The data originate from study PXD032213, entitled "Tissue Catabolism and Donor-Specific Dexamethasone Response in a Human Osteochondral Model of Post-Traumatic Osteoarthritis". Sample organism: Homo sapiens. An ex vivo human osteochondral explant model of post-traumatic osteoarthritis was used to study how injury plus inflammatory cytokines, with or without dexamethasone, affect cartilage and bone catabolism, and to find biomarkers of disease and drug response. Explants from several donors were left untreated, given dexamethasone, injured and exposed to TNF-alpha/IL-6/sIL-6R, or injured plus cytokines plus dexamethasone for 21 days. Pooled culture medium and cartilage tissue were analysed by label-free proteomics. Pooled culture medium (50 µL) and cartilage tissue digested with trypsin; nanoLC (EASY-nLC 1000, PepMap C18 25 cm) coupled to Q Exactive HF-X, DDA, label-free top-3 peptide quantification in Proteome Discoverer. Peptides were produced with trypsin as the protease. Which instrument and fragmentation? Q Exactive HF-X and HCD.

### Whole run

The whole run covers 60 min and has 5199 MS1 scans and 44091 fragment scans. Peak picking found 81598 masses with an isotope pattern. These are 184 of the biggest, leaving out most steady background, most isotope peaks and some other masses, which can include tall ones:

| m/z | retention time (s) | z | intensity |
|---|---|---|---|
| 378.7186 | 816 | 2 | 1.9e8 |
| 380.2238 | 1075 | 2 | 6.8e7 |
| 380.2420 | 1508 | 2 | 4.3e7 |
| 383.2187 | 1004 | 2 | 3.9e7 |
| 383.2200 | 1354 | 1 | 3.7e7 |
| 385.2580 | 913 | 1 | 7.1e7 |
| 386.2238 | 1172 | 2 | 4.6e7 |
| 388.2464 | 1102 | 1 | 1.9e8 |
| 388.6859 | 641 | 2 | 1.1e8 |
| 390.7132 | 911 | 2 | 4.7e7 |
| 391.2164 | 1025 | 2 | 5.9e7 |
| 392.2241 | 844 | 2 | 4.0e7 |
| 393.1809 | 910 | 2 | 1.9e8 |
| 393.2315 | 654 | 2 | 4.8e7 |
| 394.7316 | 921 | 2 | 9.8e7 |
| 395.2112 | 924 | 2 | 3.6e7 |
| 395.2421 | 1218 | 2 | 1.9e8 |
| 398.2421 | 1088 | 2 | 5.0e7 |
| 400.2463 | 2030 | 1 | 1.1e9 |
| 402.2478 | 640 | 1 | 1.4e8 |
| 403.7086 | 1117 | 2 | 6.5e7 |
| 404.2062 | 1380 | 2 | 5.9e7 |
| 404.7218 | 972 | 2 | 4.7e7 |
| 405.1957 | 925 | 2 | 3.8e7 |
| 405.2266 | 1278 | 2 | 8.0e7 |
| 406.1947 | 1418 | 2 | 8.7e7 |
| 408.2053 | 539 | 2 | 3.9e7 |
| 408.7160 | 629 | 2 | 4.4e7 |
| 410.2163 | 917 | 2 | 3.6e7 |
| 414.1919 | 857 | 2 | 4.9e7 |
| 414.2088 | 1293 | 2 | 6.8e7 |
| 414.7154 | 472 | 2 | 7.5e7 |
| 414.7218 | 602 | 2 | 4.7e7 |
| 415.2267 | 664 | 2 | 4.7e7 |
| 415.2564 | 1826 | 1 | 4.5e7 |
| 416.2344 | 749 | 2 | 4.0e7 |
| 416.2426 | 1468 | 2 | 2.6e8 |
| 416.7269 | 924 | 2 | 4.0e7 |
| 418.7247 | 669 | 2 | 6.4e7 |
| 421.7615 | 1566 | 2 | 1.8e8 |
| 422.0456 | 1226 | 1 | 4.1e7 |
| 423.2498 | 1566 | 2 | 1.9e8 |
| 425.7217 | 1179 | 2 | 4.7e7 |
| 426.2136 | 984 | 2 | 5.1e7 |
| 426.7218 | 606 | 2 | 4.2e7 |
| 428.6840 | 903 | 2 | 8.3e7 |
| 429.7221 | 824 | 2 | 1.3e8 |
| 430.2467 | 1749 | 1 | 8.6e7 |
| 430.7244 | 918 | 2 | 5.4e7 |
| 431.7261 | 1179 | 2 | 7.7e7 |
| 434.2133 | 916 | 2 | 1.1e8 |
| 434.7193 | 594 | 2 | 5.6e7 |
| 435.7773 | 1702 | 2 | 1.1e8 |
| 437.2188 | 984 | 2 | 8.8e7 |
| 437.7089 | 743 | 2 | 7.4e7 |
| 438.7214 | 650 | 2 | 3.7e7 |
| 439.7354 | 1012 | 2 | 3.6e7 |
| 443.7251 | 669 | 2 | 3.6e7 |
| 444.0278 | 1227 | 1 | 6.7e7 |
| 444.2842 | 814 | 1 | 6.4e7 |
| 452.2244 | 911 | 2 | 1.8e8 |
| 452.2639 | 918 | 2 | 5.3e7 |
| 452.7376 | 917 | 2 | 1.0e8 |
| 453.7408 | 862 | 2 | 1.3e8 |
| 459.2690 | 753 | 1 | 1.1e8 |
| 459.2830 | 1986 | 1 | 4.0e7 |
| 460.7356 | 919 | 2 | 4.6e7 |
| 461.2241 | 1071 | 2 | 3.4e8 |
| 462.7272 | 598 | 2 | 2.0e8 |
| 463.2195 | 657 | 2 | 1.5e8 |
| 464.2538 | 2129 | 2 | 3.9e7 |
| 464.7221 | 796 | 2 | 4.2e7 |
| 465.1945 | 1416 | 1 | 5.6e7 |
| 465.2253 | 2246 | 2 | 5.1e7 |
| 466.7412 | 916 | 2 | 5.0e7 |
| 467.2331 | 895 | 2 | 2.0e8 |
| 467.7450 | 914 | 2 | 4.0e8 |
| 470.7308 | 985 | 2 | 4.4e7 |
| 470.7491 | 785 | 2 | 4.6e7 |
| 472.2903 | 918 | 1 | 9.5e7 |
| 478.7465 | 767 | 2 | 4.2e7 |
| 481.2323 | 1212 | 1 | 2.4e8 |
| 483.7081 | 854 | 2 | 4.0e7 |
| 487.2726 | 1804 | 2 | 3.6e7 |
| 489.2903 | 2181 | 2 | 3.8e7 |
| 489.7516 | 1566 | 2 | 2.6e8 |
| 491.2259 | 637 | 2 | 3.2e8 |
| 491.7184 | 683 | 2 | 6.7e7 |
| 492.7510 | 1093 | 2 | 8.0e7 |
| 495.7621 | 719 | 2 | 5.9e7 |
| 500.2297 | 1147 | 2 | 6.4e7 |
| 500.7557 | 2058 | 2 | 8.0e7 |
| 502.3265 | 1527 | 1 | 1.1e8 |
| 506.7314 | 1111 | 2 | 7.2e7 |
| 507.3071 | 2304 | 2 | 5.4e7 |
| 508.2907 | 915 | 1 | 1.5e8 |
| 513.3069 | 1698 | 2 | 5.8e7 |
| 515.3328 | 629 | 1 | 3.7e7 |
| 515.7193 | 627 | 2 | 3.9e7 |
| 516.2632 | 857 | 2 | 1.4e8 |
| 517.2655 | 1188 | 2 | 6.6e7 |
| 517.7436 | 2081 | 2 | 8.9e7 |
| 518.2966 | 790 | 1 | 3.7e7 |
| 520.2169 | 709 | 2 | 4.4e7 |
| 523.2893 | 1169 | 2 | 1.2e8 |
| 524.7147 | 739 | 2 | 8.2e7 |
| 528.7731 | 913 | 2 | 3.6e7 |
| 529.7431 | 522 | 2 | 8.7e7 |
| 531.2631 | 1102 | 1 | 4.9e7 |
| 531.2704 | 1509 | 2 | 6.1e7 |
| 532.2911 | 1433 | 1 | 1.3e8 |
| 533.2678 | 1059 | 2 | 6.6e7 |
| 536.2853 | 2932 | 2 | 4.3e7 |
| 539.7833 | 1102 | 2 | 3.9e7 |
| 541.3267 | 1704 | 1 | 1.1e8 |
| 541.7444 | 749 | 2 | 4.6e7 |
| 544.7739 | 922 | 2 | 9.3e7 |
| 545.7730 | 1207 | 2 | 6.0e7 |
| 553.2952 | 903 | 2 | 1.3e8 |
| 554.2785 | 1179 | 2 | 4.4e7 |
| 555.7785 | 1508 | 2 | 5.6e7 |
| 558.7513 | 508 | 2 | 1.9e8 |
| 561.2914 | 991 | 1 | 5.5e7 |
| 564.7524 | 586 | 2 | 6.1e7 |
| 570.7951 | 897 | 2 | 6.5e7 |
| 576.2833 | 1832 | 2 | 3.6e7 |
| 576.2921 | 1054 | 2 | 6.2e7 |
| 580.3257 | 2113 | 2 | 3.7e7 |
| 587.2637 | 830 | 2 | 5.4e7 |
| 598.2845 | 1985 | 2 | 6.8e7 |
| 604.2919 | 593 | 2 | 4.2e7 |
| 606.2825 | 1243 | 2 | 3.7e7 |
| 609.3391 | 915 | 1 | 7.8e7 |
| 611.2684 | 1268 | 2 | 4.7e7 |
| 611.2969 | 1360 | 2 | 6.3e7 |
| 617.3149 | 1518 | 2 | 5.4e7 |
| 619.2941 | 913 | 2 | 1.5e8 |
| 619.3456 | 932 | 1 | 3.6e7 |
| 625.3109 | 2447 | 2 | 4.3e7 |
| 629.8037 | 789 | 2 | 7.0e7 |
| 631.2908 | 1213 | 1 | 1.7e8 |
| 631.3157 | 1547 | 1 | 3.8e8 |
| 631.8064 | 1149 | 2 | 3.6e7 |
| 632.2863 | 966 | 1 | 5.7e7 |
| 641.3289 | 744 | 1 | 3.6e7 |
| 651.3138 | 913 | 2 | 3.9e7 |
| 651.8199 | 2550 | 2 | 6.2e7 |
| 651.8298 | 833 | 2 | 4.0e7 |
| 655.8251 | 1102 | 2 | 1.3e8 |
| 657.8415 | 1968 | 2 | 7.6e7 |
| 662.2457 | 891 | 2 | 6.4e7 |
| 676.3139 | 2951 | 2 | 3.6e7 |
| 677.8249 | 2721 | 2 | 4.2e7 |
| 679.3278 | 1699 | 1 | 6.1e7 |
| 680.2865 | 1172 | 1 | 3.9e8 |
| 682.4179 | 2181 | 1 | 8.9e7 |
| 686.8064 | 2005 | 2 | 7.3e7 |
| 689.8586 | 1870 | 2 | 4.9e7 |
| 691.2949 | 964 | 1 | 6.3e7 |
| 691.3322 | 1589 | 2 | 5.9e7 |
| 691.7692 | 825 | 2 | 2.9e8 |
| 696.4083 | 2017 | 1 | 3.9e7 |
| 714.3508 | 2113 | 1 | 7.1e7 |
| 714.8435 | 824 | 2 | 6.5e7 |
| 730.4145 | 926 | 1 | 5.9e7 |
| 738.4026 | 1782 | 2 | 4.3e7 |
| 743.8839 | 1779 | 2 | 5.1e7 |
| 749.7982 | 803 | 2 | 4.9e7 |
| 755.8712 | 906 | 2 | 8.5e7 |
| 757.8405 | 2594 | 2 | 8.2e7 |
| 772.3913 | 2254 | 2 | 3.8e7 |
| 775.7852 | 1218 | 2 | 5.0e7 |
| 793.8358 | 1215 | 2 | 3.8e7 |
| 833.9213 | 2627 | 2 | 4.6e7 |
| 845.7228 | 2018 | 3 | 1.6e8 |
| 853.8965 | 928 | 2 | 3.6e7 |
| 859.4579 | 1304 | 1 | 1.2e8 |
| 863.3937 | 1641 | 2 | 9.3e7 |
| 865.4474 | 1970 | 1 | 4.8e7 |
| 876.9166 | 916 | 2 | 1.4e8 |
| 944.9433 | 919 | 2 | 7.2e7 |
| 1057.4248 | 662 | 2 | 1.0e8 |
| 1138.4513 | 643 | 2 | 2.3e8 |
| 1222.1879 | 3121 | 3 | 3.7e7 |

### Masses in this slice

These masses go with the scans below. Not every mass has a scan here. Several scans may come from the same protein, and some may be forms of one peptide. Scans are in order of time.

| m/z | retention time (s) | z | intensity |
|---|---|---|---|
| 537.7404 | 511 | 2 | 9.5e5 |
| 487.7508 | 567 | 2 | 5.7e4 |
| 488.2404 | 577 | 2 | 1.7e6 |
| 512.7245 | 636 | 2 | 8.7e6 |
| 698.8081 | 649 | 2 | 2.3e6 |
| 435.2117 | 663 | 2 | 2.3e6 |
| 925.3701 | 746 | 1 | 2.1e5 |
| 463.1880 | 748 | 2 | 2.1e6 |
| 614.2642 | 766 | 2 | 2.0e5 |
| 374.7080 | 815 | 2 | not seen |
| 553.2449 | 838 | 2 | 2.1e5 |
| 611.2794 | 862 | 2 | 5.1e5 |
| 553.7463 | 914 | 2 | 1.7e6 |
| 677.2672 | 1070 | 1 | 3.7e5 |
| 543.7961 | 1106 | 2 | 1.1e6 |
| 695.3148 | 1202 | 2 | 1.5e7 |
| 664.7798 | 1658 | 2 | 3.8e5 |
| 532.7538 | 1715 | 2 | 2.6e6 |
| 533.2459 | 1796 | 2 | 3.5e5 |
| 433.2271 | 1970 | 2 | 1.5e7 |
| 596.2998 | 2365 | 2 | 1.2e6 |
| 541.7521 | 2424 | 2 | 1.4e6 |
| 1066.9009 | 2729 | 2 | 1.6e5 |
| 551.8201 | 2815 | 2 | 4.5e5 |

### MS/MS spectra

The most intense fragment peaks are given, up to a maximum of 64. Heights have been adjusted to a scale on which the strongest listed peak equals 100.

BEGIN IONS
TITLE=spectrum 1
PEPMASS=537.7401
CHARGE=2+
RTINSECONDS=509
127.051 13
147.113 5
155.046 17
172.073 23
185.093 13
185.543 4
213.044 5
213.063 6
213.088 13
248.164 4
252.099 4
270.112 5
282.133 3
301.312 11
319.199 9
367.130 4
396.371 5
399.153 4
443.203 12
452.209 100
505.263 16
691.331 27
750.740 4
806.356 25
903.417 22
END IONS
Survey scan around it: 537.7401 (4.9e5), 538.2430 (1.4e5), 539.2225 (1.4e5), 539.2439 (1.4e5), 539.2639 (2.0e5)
Leading candidate: GNPDGEGEATK 0.99
From: Glucose-6-phosphate 1-dehydrogenase (G6PD, P11413)
Peak labels: 452.209 y9^2; 691.331 y7; 806.356 y8; 172.073 b2; 903.417 y9; 155.046 b2-NH3; 505.263 y5; 213.088 int PD; 185.093 int PD-CO; 443.203 y9-H2O^2; 319.199 y3; 147.113 y1; 270.112 int PDG; 399.153 int PDGE; 248.164 y2; 367.130 b4-NH3; 252.099 b3-NH3

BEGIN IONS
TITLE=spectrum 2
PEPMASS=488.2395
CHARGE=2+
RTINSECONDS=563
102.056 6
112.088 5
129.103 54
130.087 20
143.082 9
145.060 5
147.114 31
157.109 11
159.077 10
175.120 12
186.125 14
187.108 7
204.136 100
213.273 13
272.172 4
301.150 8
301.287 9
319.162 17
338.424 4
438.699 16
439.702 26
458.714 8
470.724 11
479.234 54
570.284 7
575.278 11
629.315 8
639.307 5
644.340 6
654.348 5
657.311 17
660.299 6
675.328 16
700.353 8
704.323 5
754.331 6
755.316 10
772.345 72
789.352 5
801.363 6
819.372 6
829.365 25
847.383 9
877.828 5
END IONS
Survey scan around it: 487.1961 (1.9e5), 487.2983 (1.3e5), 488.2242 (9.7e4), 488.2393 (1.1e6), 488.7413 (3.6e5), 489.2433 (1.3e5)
Leading candidate: RPVC(cam)GSN(deam)GK 0.99
From: Follistatin-related protein 1 (FSTL1, Q12841)
Peak labels: 204.136 y2; 772.345 b7; 479.234 prec-H2O^2; 129.103 y1-H2O; 147.114 y1; 829.365 b8; 130.087 y1-NH3; 657.311 b6; 319.162 y3; 186.125 y2-H2O; 755.316 b7-NH3; 301.150 y3-H2O; 570.284 b5; 187.108 y2-NH3; 819.372 y8; 754.331 b7-H2O; 801.363 y8-H2O; 639.307 b6-H2O; 112.088 imm. R-NH3; 145.060 int GS

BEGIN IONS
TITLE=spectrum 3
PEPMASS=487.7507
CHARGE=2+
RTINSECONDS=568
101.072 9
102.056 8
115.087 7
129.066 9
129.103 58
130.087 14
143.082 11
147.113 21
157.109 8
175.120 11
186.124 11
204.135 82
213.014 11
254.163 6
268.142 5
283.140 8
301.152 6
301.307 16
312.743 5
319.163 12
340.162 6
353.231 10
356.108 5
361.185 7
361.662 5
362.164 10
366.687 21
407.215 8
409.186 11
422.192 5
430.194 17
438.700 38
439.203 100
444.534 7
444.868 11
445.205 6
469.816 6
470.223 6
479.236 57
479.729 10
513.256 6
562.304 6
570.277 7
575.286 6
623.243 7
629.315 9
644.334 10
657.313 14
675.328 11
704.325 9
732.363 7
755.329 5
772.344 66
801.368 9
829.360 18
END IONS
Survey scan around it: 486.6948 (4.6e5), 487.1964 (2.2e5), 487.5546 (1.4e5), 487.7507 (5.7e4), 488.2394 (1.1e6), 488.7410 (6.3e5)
Relative to scan 2, the neutral mass is about 0.98 Da lighter. The peaks in common include scan 2's b5, b6, y1 and y2.
Leading candidate: RPVC(cam)GSNGK 0.99
From: Follistatin-related protein 1 (FSTL1, Q12841)
Peak labels: 204.135 y2; 129.103 y1-H2O; 479.236 prec-NH3^2; 147.113 y1; 130.087 y1-NH3; 657.313 b6; 186.124 y2-H2O; 353.231 b3; 801.368 y8-NH3; 570.277 b5; 445.205 y5-NH3; 254.163 b2; 513.256 b4; 301.152 y3-NH3

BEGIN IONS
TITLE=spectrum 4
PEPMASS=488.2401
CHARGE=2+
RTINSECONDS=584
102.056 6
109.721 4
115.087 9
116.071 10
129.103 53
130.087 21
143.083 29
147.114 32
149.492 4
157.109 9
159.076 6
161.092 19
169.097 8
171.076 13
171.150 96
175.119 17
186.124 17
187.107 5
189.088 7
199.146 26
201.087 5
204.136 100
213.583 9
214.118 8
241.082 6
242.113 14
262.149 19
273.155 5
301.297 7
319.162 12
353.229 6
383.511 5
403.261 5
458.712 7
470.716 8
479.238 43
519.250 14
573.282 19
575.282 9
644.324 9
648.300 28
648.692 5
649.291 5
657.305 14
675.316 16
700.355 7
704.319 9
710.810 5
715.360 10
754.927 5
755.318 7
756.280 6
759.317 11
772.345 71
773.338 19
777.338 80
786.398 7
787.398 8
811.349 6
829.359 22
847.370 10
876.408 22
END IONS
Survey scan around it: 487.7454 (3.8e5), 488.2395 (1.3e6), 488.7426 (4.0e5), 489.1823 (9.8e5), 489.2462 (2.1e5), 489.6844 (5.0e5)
Same precursor as scan 2 and at about the same time. The peaks in common include scan 2's b6, b7, b8, y1, y2 and y3.
Leading candidate: RPVC(cam)GSN(deam)GK 0.98
From: Follistatin-related protein 1 (FSTL1, Q12841)
Peak labels: 204.136 y2; 772.345 b7; 129.103 y1-H2O; 479.238 prec-H2O^2; 147.114 y1; 829.359 b8; 130.087 y1-NH3; 186.124 y2-H2O; 657.305 b6; 319.162 y3; 755.318 b7-NH3; 811.349 b8-H2O; 353.229 b3; 187.107 y2-NH3

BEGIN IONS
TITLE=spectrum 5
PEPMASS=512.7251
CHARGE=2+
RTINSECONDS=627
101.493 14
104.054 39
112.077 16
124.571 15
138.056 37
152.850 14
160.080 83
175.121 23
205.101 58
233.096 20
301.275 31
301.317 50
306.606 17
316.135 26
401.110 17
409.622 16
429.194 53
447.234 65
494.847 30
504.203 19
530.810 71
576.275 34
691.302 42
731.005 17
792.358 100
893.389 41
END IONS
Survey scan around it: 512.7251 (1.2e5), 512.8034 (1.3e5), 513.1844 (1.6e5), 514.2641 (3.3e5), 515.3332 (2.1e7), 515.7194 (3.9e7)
Leading candidate: MTTDEGTGGR 0.99
From: Procollagen C-endopeptidase enhancer 1 (PCOLCE, Q15113)
Peak labels: 792.358 y8; 447.234 y5; 205.101 a2; 691.302 y7; 893.389 y9; 104.054 imm. M; 576.275 y6; 316.135 b3-H2O; 175.121 y1; 233.096 b2; 504.203 prec-NH3^2

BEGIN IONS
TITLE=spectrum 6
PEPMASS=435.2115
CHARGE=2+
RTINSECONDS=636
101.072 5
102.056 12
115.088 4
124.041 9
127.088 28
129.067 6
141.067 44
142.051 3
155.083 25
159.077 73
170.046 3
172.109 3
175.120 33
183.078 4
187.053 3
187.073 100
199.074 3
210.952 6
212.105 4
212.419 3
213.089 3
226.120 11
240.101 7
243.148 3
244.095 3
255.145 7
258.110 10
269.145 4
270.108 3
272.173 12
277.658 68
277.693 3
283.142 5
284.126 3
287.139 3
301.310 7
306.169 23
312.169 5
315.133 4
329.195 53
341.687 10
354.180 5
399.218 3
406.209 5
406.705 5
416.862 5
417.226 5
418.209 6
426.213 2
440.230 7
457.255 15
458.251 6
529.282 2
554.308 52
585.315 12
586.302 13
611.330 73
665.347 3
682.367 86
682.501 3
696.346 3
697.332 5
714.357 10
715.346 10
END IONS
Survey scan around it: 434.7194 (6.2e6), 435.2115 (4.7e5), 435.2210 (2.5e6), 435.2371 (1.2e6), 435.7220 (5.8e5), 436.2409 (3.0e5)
Leading candidate: EGPGAEGPR 0.99
From: Transcription intermediary factor 1-beta (TRIM28, Q13263)
Peak labels: 187.073 b2; 159.077 a2; 329.195 y3; 175.120 y1; 586.302 y6; 102.056 a1; 272.173 y2; 226.120 int PGA; 258.110 int GAE; 440.230 y4-H2O; 240.101 int GAE-H2O; 255.145 y2-NH3; 283.142 int GPGA; 312.169 y3-NH3; 315.133 int GAEG; 212.105 int GPG; 665.347 y7-H2O; 284.126 b3

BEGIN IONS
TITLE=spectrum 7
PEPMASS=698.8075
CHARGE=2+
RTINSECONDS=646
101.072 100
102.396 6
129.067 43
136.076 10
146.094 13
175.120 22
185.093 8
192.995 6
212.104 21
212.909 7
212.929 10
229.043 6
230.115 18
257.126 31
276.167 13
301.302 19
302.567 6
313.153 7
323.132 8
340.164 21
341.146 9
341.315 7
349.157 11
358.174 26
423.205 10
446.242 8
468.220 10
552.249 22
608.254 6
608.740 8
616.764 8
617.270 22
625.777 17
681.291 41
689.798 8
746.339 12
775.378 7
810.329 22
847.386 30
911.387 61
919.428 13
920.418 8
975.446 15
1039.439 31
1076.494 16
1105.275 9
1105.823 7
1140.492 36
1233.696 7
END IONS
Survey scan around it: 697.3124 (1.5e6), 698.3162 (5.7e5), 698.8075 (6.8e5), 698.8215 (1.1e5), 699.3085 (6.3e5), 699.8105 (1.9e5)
Leading candidate: GAQTQTEEEM(ox)TR 0.99
From: Follistatin-related protein 1 (FSTL1, Q12841)
Peak labels: 101.072 a2; 911.387 y7; 129.067 b2; 681.291 y5; 1140.492 y9; 1039.439 y8; 257.126 b3; 847.386 y7-CH4SO; 358.174 b4; 810.329 y6; 552.249 y4; 175.120 y1; 212.104 int QT-H2O; 340.164 b4-H2O; 230.115 int QT; 625.777 y10-H2O^2; 1076.494 y9-CH4SO; 975.446 y8-CH4SO; 276.167 y2; 746.339 y6-CH4SO; 423.205 y3; 468.220 b5-H2O; 341.146 b4-NH3; 689.798 prec-H2O^2

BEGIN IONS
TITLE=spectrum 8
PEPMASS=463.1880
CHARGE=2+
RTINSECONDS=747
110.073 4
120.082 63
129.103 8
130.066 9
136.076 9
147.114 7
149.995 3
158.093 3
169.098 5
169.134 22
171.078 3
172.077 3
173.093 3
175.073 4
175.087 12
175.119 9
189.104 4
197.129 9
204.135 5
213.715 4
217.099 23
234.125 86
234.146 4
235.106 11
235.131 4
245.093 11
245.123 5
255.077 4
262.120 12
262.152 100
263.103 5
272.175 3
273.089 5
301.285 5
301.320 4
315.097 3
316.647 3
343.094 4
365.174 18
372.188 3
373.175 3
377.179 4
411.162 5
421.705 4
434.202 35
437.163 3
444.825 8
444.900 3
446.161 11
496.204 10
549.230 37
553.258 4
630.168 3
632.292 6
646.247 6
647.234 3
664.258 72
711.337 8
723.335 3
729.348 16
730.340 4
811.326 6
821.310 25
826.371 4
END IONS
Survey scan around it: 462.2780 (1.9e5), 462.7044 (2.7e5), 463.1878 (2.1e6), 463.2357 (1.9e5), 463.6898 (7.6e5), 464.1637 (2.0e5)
Leading candidate: NFDN(deam)GDSR 0.99
From: Follistatin-related protein 1 (FSTL1, Q12841)
Peak labels: 262.152 y2; 234.125 a2; 664.258 y6; 120.082 imm. F; 549.230 y5; 434.202 y4; 262.120 b2; 245.093 b2-NH3; 175.119 y1; 646.247 y6-H2O; 811.326 y7; 245.123 y2-NH3; 263.103 int FD; 377.179 y3; 647.234 y6-NH3; 158.093 y1-NH3

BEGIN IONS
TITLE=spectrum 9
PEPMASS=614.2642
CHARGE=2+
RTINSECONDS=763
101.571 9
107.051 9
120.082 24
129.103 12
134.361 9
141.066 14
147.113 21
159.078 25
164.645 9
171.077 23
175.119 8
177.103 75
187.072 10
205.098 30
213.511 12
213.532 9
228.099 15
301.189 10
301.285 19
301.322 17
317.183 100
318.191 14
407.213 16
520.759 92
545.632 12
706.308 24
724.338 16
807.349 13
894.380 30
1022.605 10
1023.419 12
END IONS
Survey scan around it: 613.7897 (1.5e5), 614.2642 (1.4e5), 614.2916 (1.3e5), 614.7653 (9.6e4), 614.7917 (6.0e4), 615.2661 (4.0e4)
Leading candidate: GFESTESDNNK 0.99
From: Procathepsin L (CTSL, P07711)
Peak labels: 177.103 a2; 205.098 b2; 894.380 y8; 120.082 imm. F; 706.308 y6; 147.113 y1; 807.349 y7; 129.103 y1-H2O; 1023.419 y9

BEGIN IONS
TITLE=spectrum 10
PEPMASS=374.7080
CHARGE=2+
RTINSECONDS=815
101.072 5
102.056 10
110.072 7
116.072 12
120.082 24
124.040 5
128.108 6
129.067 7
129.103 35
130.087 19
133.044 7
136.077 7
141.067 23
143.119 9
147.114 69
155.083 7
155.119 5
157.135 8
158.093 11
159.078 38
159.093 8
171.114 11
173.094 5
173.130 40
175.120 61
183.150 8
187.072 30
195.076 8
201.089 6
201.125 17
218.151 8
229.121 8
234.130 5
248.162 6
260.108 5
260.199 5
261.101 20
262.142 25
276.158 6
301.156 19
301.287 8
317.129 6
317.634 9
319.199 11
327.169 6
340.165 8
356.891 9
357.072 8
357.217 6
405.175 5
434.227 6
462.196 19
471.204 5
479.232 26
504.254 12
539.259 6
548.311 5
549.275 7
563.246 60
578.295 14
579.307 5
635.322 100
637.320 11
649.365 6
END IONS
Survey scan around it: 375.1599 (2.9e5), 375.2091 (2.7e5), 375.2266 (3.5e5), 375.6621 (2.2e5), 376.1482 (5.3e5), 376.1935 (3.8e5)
Leading candidate: IGVC(cam)TAK 0.99
From: CCN family member 2 (CCN2, P29279)
Peak labels: 635.322 y6; 147.114 y1; 129.103 y1-H2O; 479.232 y4; 130.087 y1-NH3; 201.125 y2-NH3; 578.295 y5; 319.199 y3; 171.114 b2; 143.119 a2; 218.151 y2; 133.044 imm. C(cam); 317.129 int GVC(cam)

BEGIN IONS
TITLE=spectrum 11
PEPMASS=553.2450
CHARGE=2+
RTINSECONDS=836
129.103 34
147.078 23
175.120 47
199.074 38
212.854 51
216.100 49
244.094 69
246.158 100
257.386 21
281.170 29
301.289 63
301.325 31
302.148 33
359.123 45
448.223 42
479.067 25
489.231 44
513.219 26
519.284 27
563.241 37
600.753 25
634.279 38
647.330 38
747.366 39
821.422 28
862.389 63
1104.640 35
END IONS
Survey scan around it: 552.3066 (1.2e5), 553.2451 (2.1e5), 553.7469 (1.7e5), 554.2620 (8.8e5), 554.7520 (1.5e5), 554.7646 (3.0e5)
Leading candidate: NEDLADSDAR 0.99
From: Annexin A1 (ANXA1, P04083)
Peak labels: 246.158 y2; 244.094 b2; 862.389 y8; 216.100 a2; 175.120 y1; 359.123 b3; 448.223 y4; 747.366 y7; 634.279 y6; 563.241 y5

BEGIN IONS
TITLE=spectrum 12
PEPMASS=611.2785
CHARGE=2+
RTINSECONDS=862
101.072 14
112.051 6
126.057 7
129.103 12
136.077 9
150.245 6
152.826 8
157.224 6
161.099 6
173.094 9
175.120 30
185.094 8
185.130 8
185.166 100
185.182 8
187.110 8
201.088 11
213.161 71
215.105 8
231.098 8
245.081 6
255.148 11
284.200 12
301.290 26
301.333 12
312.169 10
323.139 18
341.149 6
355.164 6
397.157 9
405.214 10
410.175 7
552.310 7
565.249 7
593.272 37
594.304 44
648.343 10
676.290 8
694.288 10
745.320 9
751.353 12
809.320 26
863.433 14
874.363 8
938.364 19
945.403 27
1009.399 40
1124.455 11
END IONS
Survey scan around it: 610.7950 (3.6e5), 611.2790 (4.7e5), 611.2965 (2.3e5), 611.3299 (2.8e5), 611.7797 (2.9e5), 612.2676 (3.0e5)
Leading candidate: VLAEDEEM(ox)NR 0.99
From: Guanine nucleotide-binding protein G(i) subunit alpha-3 (GNAI3, P08754) (or a close relative)
Peak labels: 185.166 a2; 213.161 b2; 1009.399 y8; 175.120 y1; 945.403 y8-CH4SO; 809.320 y6; 938.364 y7; 284.200 b3; 201.088 int AE; 694.288 y5; 745.320 y6-CH4SO; 173.094 int AE-CO; 185.130 int LA; 676.290 y5-H2O; 874.363 y7-CH4SO; 565.249 y4; 245.081 int ED

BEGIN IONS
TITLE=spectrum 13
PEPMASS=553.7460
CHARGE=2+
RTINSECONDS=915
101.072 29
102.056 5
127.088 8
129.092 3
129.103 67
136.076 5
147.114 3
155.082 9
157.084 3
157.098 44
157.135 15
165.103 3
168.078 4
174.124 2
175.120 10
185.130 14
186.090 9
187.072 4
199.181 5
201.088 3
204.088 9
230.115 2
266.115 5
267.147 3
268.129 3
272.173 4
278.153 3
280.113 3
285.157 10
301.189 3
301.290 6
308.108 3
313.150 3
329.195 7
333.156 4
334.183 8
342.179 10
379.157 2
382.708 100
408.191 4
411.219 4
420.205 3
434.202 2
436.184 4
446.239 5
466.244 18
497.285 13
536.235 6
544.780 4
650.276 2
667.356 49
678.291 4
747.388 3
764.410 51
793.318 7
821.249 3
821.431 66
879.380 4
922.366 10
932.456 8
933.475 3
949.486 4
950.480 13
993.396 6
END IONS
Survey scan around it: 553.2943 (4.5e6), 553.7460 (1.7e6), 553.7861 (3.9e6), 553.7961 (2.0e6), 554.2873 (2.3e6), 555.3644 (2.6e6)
Leading candidate: LAEDEEMNR 0.85
From: Guanine nucleotide-binding protein G(i) subunit alpha-3 (GNAI3, P08754) (or a close relative)
Peak labels: 157.135 a2; 185.130 b2; 922.366 y7; 175.120 y1; 793.318 y6; 993.396 y8; 102.056 imm. E; 678.291 y5; 420.205 y3

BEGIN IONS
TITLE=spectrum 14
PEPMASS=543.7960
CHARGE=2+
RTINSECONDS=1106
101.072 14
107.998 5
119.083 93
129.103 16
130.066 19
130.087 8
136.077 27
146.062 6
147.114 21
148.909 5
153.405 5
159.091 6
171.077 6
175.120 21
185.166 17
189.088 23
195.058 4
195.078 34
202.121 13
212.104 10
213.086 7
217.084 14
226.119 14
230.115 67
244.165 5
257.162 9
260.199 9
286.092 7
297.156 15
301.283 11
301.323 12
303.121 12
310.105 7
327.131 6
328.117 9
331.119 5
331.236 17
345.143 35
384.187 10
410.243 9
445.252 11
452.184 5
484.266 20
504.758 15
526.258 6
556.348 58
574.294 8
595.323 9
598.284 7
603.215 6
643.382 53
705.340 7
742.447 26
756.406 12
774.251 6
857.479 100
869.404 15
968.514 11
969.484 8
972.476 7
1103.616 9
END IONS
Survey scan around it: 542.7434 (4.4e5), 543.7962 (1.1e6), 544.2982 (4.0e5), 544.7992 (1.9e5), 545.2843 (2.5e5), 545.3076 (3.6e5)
Leading candidate: TQDVSPQALK 0.99
From: Lipocalin-15 (LCN15, Q6UWW0)
Peak labels: 857.479 y8; 230.115 b2; 556.348 y5; 643.382 y6; 345.143 b3; 742.447 y7; 147.114 y1; 484.266 y9-H2O^2; 331.236 y3; 129.103 y1-H2O; 297.156 int PQA; 226.119 int PQ; 101.072 imm. Q; 202.121 a2; 968.514 y9-NH3; 212.104 b2-H2O; 384.187 int SPQA; 410.243 int PQAL; 260.199 y2; 328.117 b3-NH3; 130.087 y1-NH3; 213.086 b2-NH3; 327.131 b3-H2O

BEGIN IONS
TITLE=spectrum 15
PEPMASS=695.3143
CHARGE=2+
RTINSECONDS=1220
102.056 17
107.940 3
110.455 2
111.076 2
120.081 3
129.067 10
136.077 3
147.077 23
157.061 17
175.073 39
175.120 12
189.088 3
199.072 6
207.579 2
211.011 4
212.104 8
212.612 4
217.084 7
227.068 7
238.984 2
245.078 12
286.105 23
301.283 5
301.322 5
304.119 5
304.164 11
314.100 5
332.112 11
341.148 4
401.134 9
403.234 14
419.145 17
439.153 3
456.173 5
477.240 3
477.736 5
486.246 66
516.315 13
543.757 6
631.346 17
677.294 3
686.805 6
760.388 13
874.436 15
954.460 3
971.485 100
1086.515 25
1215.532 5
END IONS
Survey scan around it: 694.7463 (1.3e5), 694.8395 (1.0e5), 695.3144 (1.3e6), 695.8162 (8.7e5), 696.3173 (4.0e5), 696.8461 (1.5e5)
Leading candidate: SSEDPNEDIVER 0.99
From: Immunoglobulin J chain (JCHAIN, P01591)
Peak labels: 971.485 y8; 486.246 y8^2; 175.073 b2; 1086.515 y9; 286.105 b3-H2O; 147.077 a2; 157.061 b2-H2O; 419.145 b4; 631.346 y5; 102.056 imm. E; 874.436 y7; 403.234 y3; 760.388 y6; 516.315 y4; 245.078 int ED; 175.120 y1; 332.112 int SED; 304.164 y2; 401.134 b4-H2O; 212.104 int PN; 227.068 int ED-H2O; 217.084 int SE; 686.805 prec-NH3^2; 199.072 int SE-H2O; 543.757 y9^2; 477.736 y8-NH3^2; 314.100 int SED-H2O; 304.119 b3; 456.173 int EDPN; 341.148 int PNE; 477.240 y8-H2O^2; 954.460 y8-NH3; 189.088 int SE-CO

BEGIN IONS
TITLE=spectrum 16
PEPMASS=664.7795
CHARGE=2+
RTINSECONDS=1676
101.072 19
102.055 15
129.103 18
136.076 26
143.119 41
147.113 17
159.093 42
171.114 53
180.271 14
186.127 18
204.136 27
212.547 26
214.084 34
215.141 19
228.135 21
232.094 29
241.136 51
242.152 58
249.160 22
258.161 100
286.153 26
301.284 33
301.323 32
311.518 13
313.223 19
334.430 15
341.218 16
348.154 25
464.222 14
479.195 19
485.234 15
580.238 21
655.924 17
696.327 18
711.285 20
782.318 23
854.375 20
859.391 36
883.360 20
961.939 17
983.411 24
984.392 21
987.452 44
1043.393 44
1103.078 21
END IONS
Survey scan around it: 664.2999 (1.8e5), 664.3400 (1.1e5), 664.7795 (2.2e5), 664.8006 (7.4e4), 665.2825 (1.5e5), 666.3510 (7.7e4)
Leading candidate: WVC(cam)TAMTC(cam)DGK 0.99
From: Follistatin-related protein 1 (FSTL1, Q12841)
Peak labels: 258.161 a2; 1043.393 y9; 159.093 imm. W; 204.136 y2; 286.153 b2; 782.318 y7; 580.238 y5; 883.360 y8; 711.285 y6; 479.195 y4; 129.103 y1-H2O; 147.113 y1

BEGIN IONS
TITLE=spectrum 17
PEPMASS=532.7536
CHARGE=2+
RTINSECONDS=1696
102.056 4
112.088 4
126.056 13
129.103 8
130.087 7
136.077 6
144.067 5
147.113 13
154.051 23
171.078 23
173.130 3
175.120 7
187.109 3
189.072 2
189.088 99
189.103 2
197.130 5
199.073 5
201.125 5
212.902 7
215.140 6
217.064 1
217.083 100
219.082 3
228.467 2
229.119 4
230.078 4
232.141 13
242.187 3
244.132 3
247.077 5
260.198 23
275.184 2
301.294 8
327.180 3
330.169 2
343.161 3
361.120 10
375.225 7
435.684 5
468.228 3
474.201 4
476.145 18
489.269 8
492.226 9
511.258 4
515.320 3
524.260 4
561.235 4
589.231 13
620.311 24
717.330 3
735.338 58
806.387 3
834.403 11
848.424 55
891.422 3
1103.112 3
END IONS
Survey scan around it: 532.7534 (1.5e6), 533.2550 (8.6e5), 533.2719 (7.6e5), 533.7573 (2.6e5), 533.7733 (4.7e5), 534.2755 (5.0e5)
Leading candidate: SEIDMNDIK 0.99
From: Annexin A1 (ANXA1, P04083)
Peak labels: 217.083 b2; 189.088 a2; 735.338 y6; 848.424 y7; 620.311 y5; 260.198 y2; 476.145 int DMND; 147.113 y1; 361.120 int DMN; 129.103 y1-H2O; 489.269 y4; 375.225 y3; 130.087 y1-NH3; 201.125 int ID-CO; 247.077 int DM; 199.073 b2-H2O; 229.119 int ID; 474.201 int IDMN; 102.056 imm. E; 230.078 int ND; 343.161 int NDI; 219.082 int DM-CO; 717.330 y6-H2O; 242.187 y2-H2O; 330.169 b3

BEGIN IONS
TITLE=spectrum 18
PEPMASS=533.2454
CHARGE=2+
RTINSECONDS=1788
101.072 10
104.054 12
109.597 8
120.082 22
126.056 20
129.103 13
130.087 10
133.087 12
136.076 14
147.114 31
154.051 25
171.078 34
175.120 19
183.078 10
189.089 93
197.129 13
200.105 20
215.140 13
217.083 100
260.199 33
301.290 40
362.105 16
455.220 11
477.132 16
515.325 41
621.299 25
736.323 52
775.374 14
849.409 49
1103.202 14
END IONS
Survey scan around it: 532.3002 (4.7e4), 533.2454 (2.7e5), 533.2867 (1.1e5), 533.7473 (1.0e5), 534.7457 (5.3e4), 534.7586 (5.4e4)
Relative to scan 17, this peptide measures about 0.98 Da heavier. Recurring here: scan 17's b2, y1 and y2. Shifted by that mass: scan 17's y5 to 621.299, y6 to 736.323, y7 to 849.409.
Leading candidate: SEIDMN(deam)DIK 0.95
From: Annexin A1 (ANXA1, P04083)
Peak labels: 217.083 b2; 189.089 a2; 736.323 y6; 849.409 y7; 260.199 y2; 147.114 y1; 621.299 y5; 477.132 int DMN(deam)D; 362.105 int DMN(deam); 129.103 y1-H2O; 104.054 imm. M; 130.087 y1-NH3

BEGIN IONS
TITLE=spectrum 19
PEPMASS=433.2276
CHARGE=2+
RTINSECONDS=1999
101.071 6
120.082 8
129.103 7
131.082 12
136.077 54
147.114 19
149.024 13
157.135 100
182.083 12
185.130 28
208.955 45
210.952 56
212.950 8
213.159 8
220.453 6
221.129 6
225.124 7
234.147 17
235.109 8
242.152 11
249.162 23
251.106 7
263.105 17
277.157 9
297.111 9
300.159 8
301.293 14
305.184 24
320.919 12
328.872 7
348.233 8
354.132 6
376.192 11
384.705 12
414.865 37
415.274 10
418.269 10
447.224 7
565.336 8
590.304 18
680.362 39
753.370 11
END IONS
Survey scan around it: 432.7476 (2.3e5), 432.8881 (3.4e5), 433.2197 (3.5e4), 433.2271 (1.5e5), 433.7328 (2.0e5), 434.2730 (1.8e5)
Leading candidate: unidentified
Several fragments fit a peptide of similar m/z: ALDFIASK (2+), giving 147.114 y1; 185.130 b2; 305.184 y3; 418.269 y4; 447.224 b4; 565.336 y5; 680.362 y6

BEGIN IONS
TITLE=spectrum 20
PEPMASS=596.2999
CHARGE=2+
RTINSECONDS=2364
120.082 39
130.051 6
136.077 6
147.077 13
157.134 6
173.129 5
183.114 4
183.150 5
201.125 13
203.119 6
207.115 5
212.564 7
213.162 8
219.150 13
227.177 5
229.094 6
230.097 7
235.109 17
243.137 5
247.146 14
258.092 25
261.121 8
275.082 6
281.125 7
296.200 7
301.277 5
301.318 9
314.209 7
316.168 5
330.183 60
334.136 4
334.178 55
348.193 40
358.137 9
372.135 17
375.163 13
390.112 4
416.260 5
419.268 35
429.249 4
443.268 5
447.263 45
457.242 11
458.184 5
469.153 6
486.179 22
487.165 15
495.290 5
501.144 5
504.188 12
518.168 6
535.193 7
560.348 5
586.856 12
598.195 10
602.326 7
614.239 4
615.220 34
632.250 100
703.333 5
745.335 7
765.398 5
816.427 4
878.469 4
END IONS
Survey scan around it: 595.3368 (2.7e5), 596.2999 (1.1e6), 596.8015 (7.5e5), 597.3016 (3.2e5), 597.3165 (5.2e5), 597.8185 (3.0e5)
Leading candidate: ISFVIPC(cam)NNQ 0.99
From: Scrapie-responsive protein 1 (SCRG1, O75711)
Peak labels: 632.250 y5; 330.183 b3-H2O; 334.178 int SFV; 447.263 b4; 348.193 b3; 120.082 imm. F; 419.268 a4; 615.220 y5-NH3; 258.092 int PC(cam); 486.179 int PC(cam)NN; 235.109 int SF; 372.135 int PC(cam)N; 247.146 int FV; 201.125 b2; 375.163 y3; 147.077 y1; 219.150 int FV-CO; 358.137 y3-NH3; 261.121 y2; 213.162 int VI; 535.193 y4; 230.097 int PC(cam)-CO; 745.335 y6; 275.082 int C(cam)N; 130.051 y1-NH3; 229.094 int NN; 518.168 y4-NH3; 207.115 int SF-CO; 173.129 a2; 560.348 b5; 316.168 int SFV-H2O; 183.114 b2-H2O; 429.249 b4-H2O

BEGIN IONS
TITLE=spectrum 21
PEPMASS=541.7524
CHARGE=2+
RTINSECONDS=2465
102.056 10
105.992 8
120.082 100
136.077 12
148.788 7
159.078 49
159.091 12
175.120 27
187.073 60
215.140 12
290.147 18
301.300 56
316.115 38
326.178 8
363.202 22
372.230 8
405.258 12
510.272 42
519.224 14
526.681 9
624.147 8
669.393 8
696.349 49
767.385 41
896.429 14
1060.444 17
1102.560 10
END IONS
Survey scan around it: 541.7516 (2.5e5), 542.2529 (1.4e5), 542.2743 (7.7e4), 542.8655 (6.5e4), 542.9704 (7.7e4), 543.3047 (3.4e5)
Leading candidate: DAEAWFTSR 0.99
From: Keratin, type I cytoskeletal 19 (KRT19, P08727) (or a close relative)
Peak labels: 120.082 imm. F; 187.073 b2; 159.078 a2; 696.349 y5; 510.272 y4; 767.385 y6; 316.115 b3; 175.120 y1; 363.202 y3; 896.429 y7; 159.091 imm. W; 102.056 imm. E

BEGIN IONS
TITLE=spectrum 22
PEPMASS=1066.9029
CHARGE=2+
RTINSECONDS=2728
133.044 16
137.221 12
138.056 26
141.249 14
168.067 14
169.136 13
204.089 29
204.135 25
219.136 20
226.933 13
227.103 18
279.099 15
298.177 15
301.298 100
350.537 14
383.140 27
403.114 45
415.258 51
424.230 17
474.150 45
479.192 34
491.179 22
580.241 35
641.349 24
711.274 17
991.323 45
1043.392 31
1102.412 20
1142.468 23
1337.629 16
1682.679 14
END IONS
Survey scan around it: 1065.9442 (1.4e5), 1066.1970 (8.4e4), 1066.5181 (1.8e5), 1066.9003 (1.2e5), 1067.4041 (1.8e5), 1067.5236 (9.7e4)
Leading candidate: C(pyrocam)VC(cam)AC(cam)GNWVC(cam)TAMTC(cam)DGK 0.40
From: Follistatin-related protein 1 (FSTL1, Q12841), if the peptide is right
Peak labels: 403.114 b3; 474.150 b4; 991.323 b8; 580.241 y5; 479.192 y4; 1043.392 y9; 204.135 y2; 1142.468 y10; 711.274 y6; 133.044 imm. C(cam)

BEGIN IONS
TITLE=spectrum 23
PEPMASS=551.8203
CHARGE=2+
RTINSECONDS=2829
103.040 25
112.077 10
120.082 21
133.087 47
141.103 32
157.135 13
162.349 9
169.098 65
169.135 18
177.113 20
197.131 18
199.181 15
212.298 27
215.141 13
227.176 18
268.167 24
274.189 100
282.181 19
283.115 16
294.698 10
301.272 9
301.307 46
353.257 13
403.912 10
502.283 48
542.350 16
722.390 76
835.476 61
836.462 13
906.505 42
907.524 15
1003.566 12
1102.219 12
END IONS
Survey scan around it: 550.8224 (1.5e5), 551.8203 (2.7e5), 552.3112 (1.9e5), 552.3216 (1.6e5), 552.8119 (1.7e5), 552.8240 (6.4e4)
Leading candidate: VPALGYLDVR 0.99
From: Lipocalin-15 (LCN15, Q6UWW0)
Peak labels: 274.189 y2; 722.390 y6; 169.098 int PA; 835.476 y7; 502.283 y9^2; 906.505 y8; 141.103 int PA-CO; 268.167 b3; 282.181 int PAL; 197.131 b2; 169.135 a2; 1003.566 y9

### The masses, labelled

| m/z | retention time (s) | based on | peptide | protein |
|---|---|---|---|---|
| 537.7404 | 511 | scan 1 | GNPDGEGEATK | G6PD |
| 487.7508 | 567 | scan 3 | RPVC(cam)GSNGK | FSTL1 |
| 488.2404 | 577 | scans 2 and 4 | RPVC(cam)GSN(deam)GK | FSTL1 |
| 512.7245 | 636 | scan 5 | MTTDEGTGGR | PCOLCE |
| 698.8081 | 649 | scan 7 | GAQTQTEEEM(ox)TR | FSTL1 |
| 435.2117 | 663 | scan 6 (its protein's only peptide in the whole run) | EGPGAEGPR | TRIM28 (rests on one peptide) |
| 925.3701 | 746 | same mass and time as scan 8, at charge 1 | NFDN(deam)GDSR | FSTL1 |
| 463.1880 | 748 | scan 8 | NFDN(deam)GDSR | FSTL1 |
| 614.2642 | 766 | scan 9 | GFESTESDNNK | CTSL |
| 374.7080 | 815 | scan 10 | IGVC(cam)TAK | CCN2 |
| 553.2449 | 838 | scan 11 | NEDLADSDAR | ANXA1 |
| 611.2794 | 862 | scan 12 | VLAEDEEM(ox)NR | GNAI3 (or a close relative) |
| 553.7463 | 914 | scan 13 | LAEDEEMNR | GNAI3 (or a close relative) |
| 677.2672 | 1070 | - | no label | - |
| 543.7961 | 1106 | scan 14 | TQDVSPQALK | LCN15 |
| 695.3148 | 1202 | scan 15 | SSEDPNEDIVER | JCHAIN |
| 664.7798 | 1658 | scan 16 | WVC(cam)TAMTC(cam)DGK | FSTL1 |
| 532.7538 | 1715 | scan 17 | SEIDMNDIK | ANXA1 |
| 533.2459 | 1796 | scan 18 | SEIDMN(deam)DIK | ANXA1 |
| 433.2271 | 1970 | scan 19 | no label | - |
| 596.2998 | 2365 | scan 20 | ISFVIPC(cam)NNQ | SCRG1 |
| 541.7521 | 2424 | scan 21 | DAEAWFTSR | KRT19 (or a close relative) |
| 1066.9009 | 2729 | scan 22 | C(pyrocam)VC(cam)AC(cam)GNWVC(cam)TAMTC(cam)DGK (only a guess) | FSTL1, if the peptide is right |
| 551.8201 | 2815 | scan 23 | VPALGYLDVR | LCN15 |

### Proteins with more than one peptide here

- Scans 2, 3, 4, 7, 8 and 16: 4 peptides of Follistatin-related protein 1 (FSTL1, Q12841). These scans cover residues 63-71, 155-162, 260-270 and 274-285 of its 308 residues. Scan 22 may belong here too.
- Scans 11, 17 and 18: 2 peptides of Annexin A1 (ANXA1, P04083). These scans cover residues 195-204 and 304-312 of its 346 residues.
- Scans 12 and 13: 2 peptides of Guanine nucleotide-binding protein G(i) subunit alpha-3 (GNAI3, P08754). These scans cover residues 233-242 of its 354 residues. Each could also come from a close relative.
- Scans 14 and 23: 2 peptides of Lipocalin-15 (LCN15, Q6UWW0). These scans cover residues 101-110 and 142-151 of its 184 residues.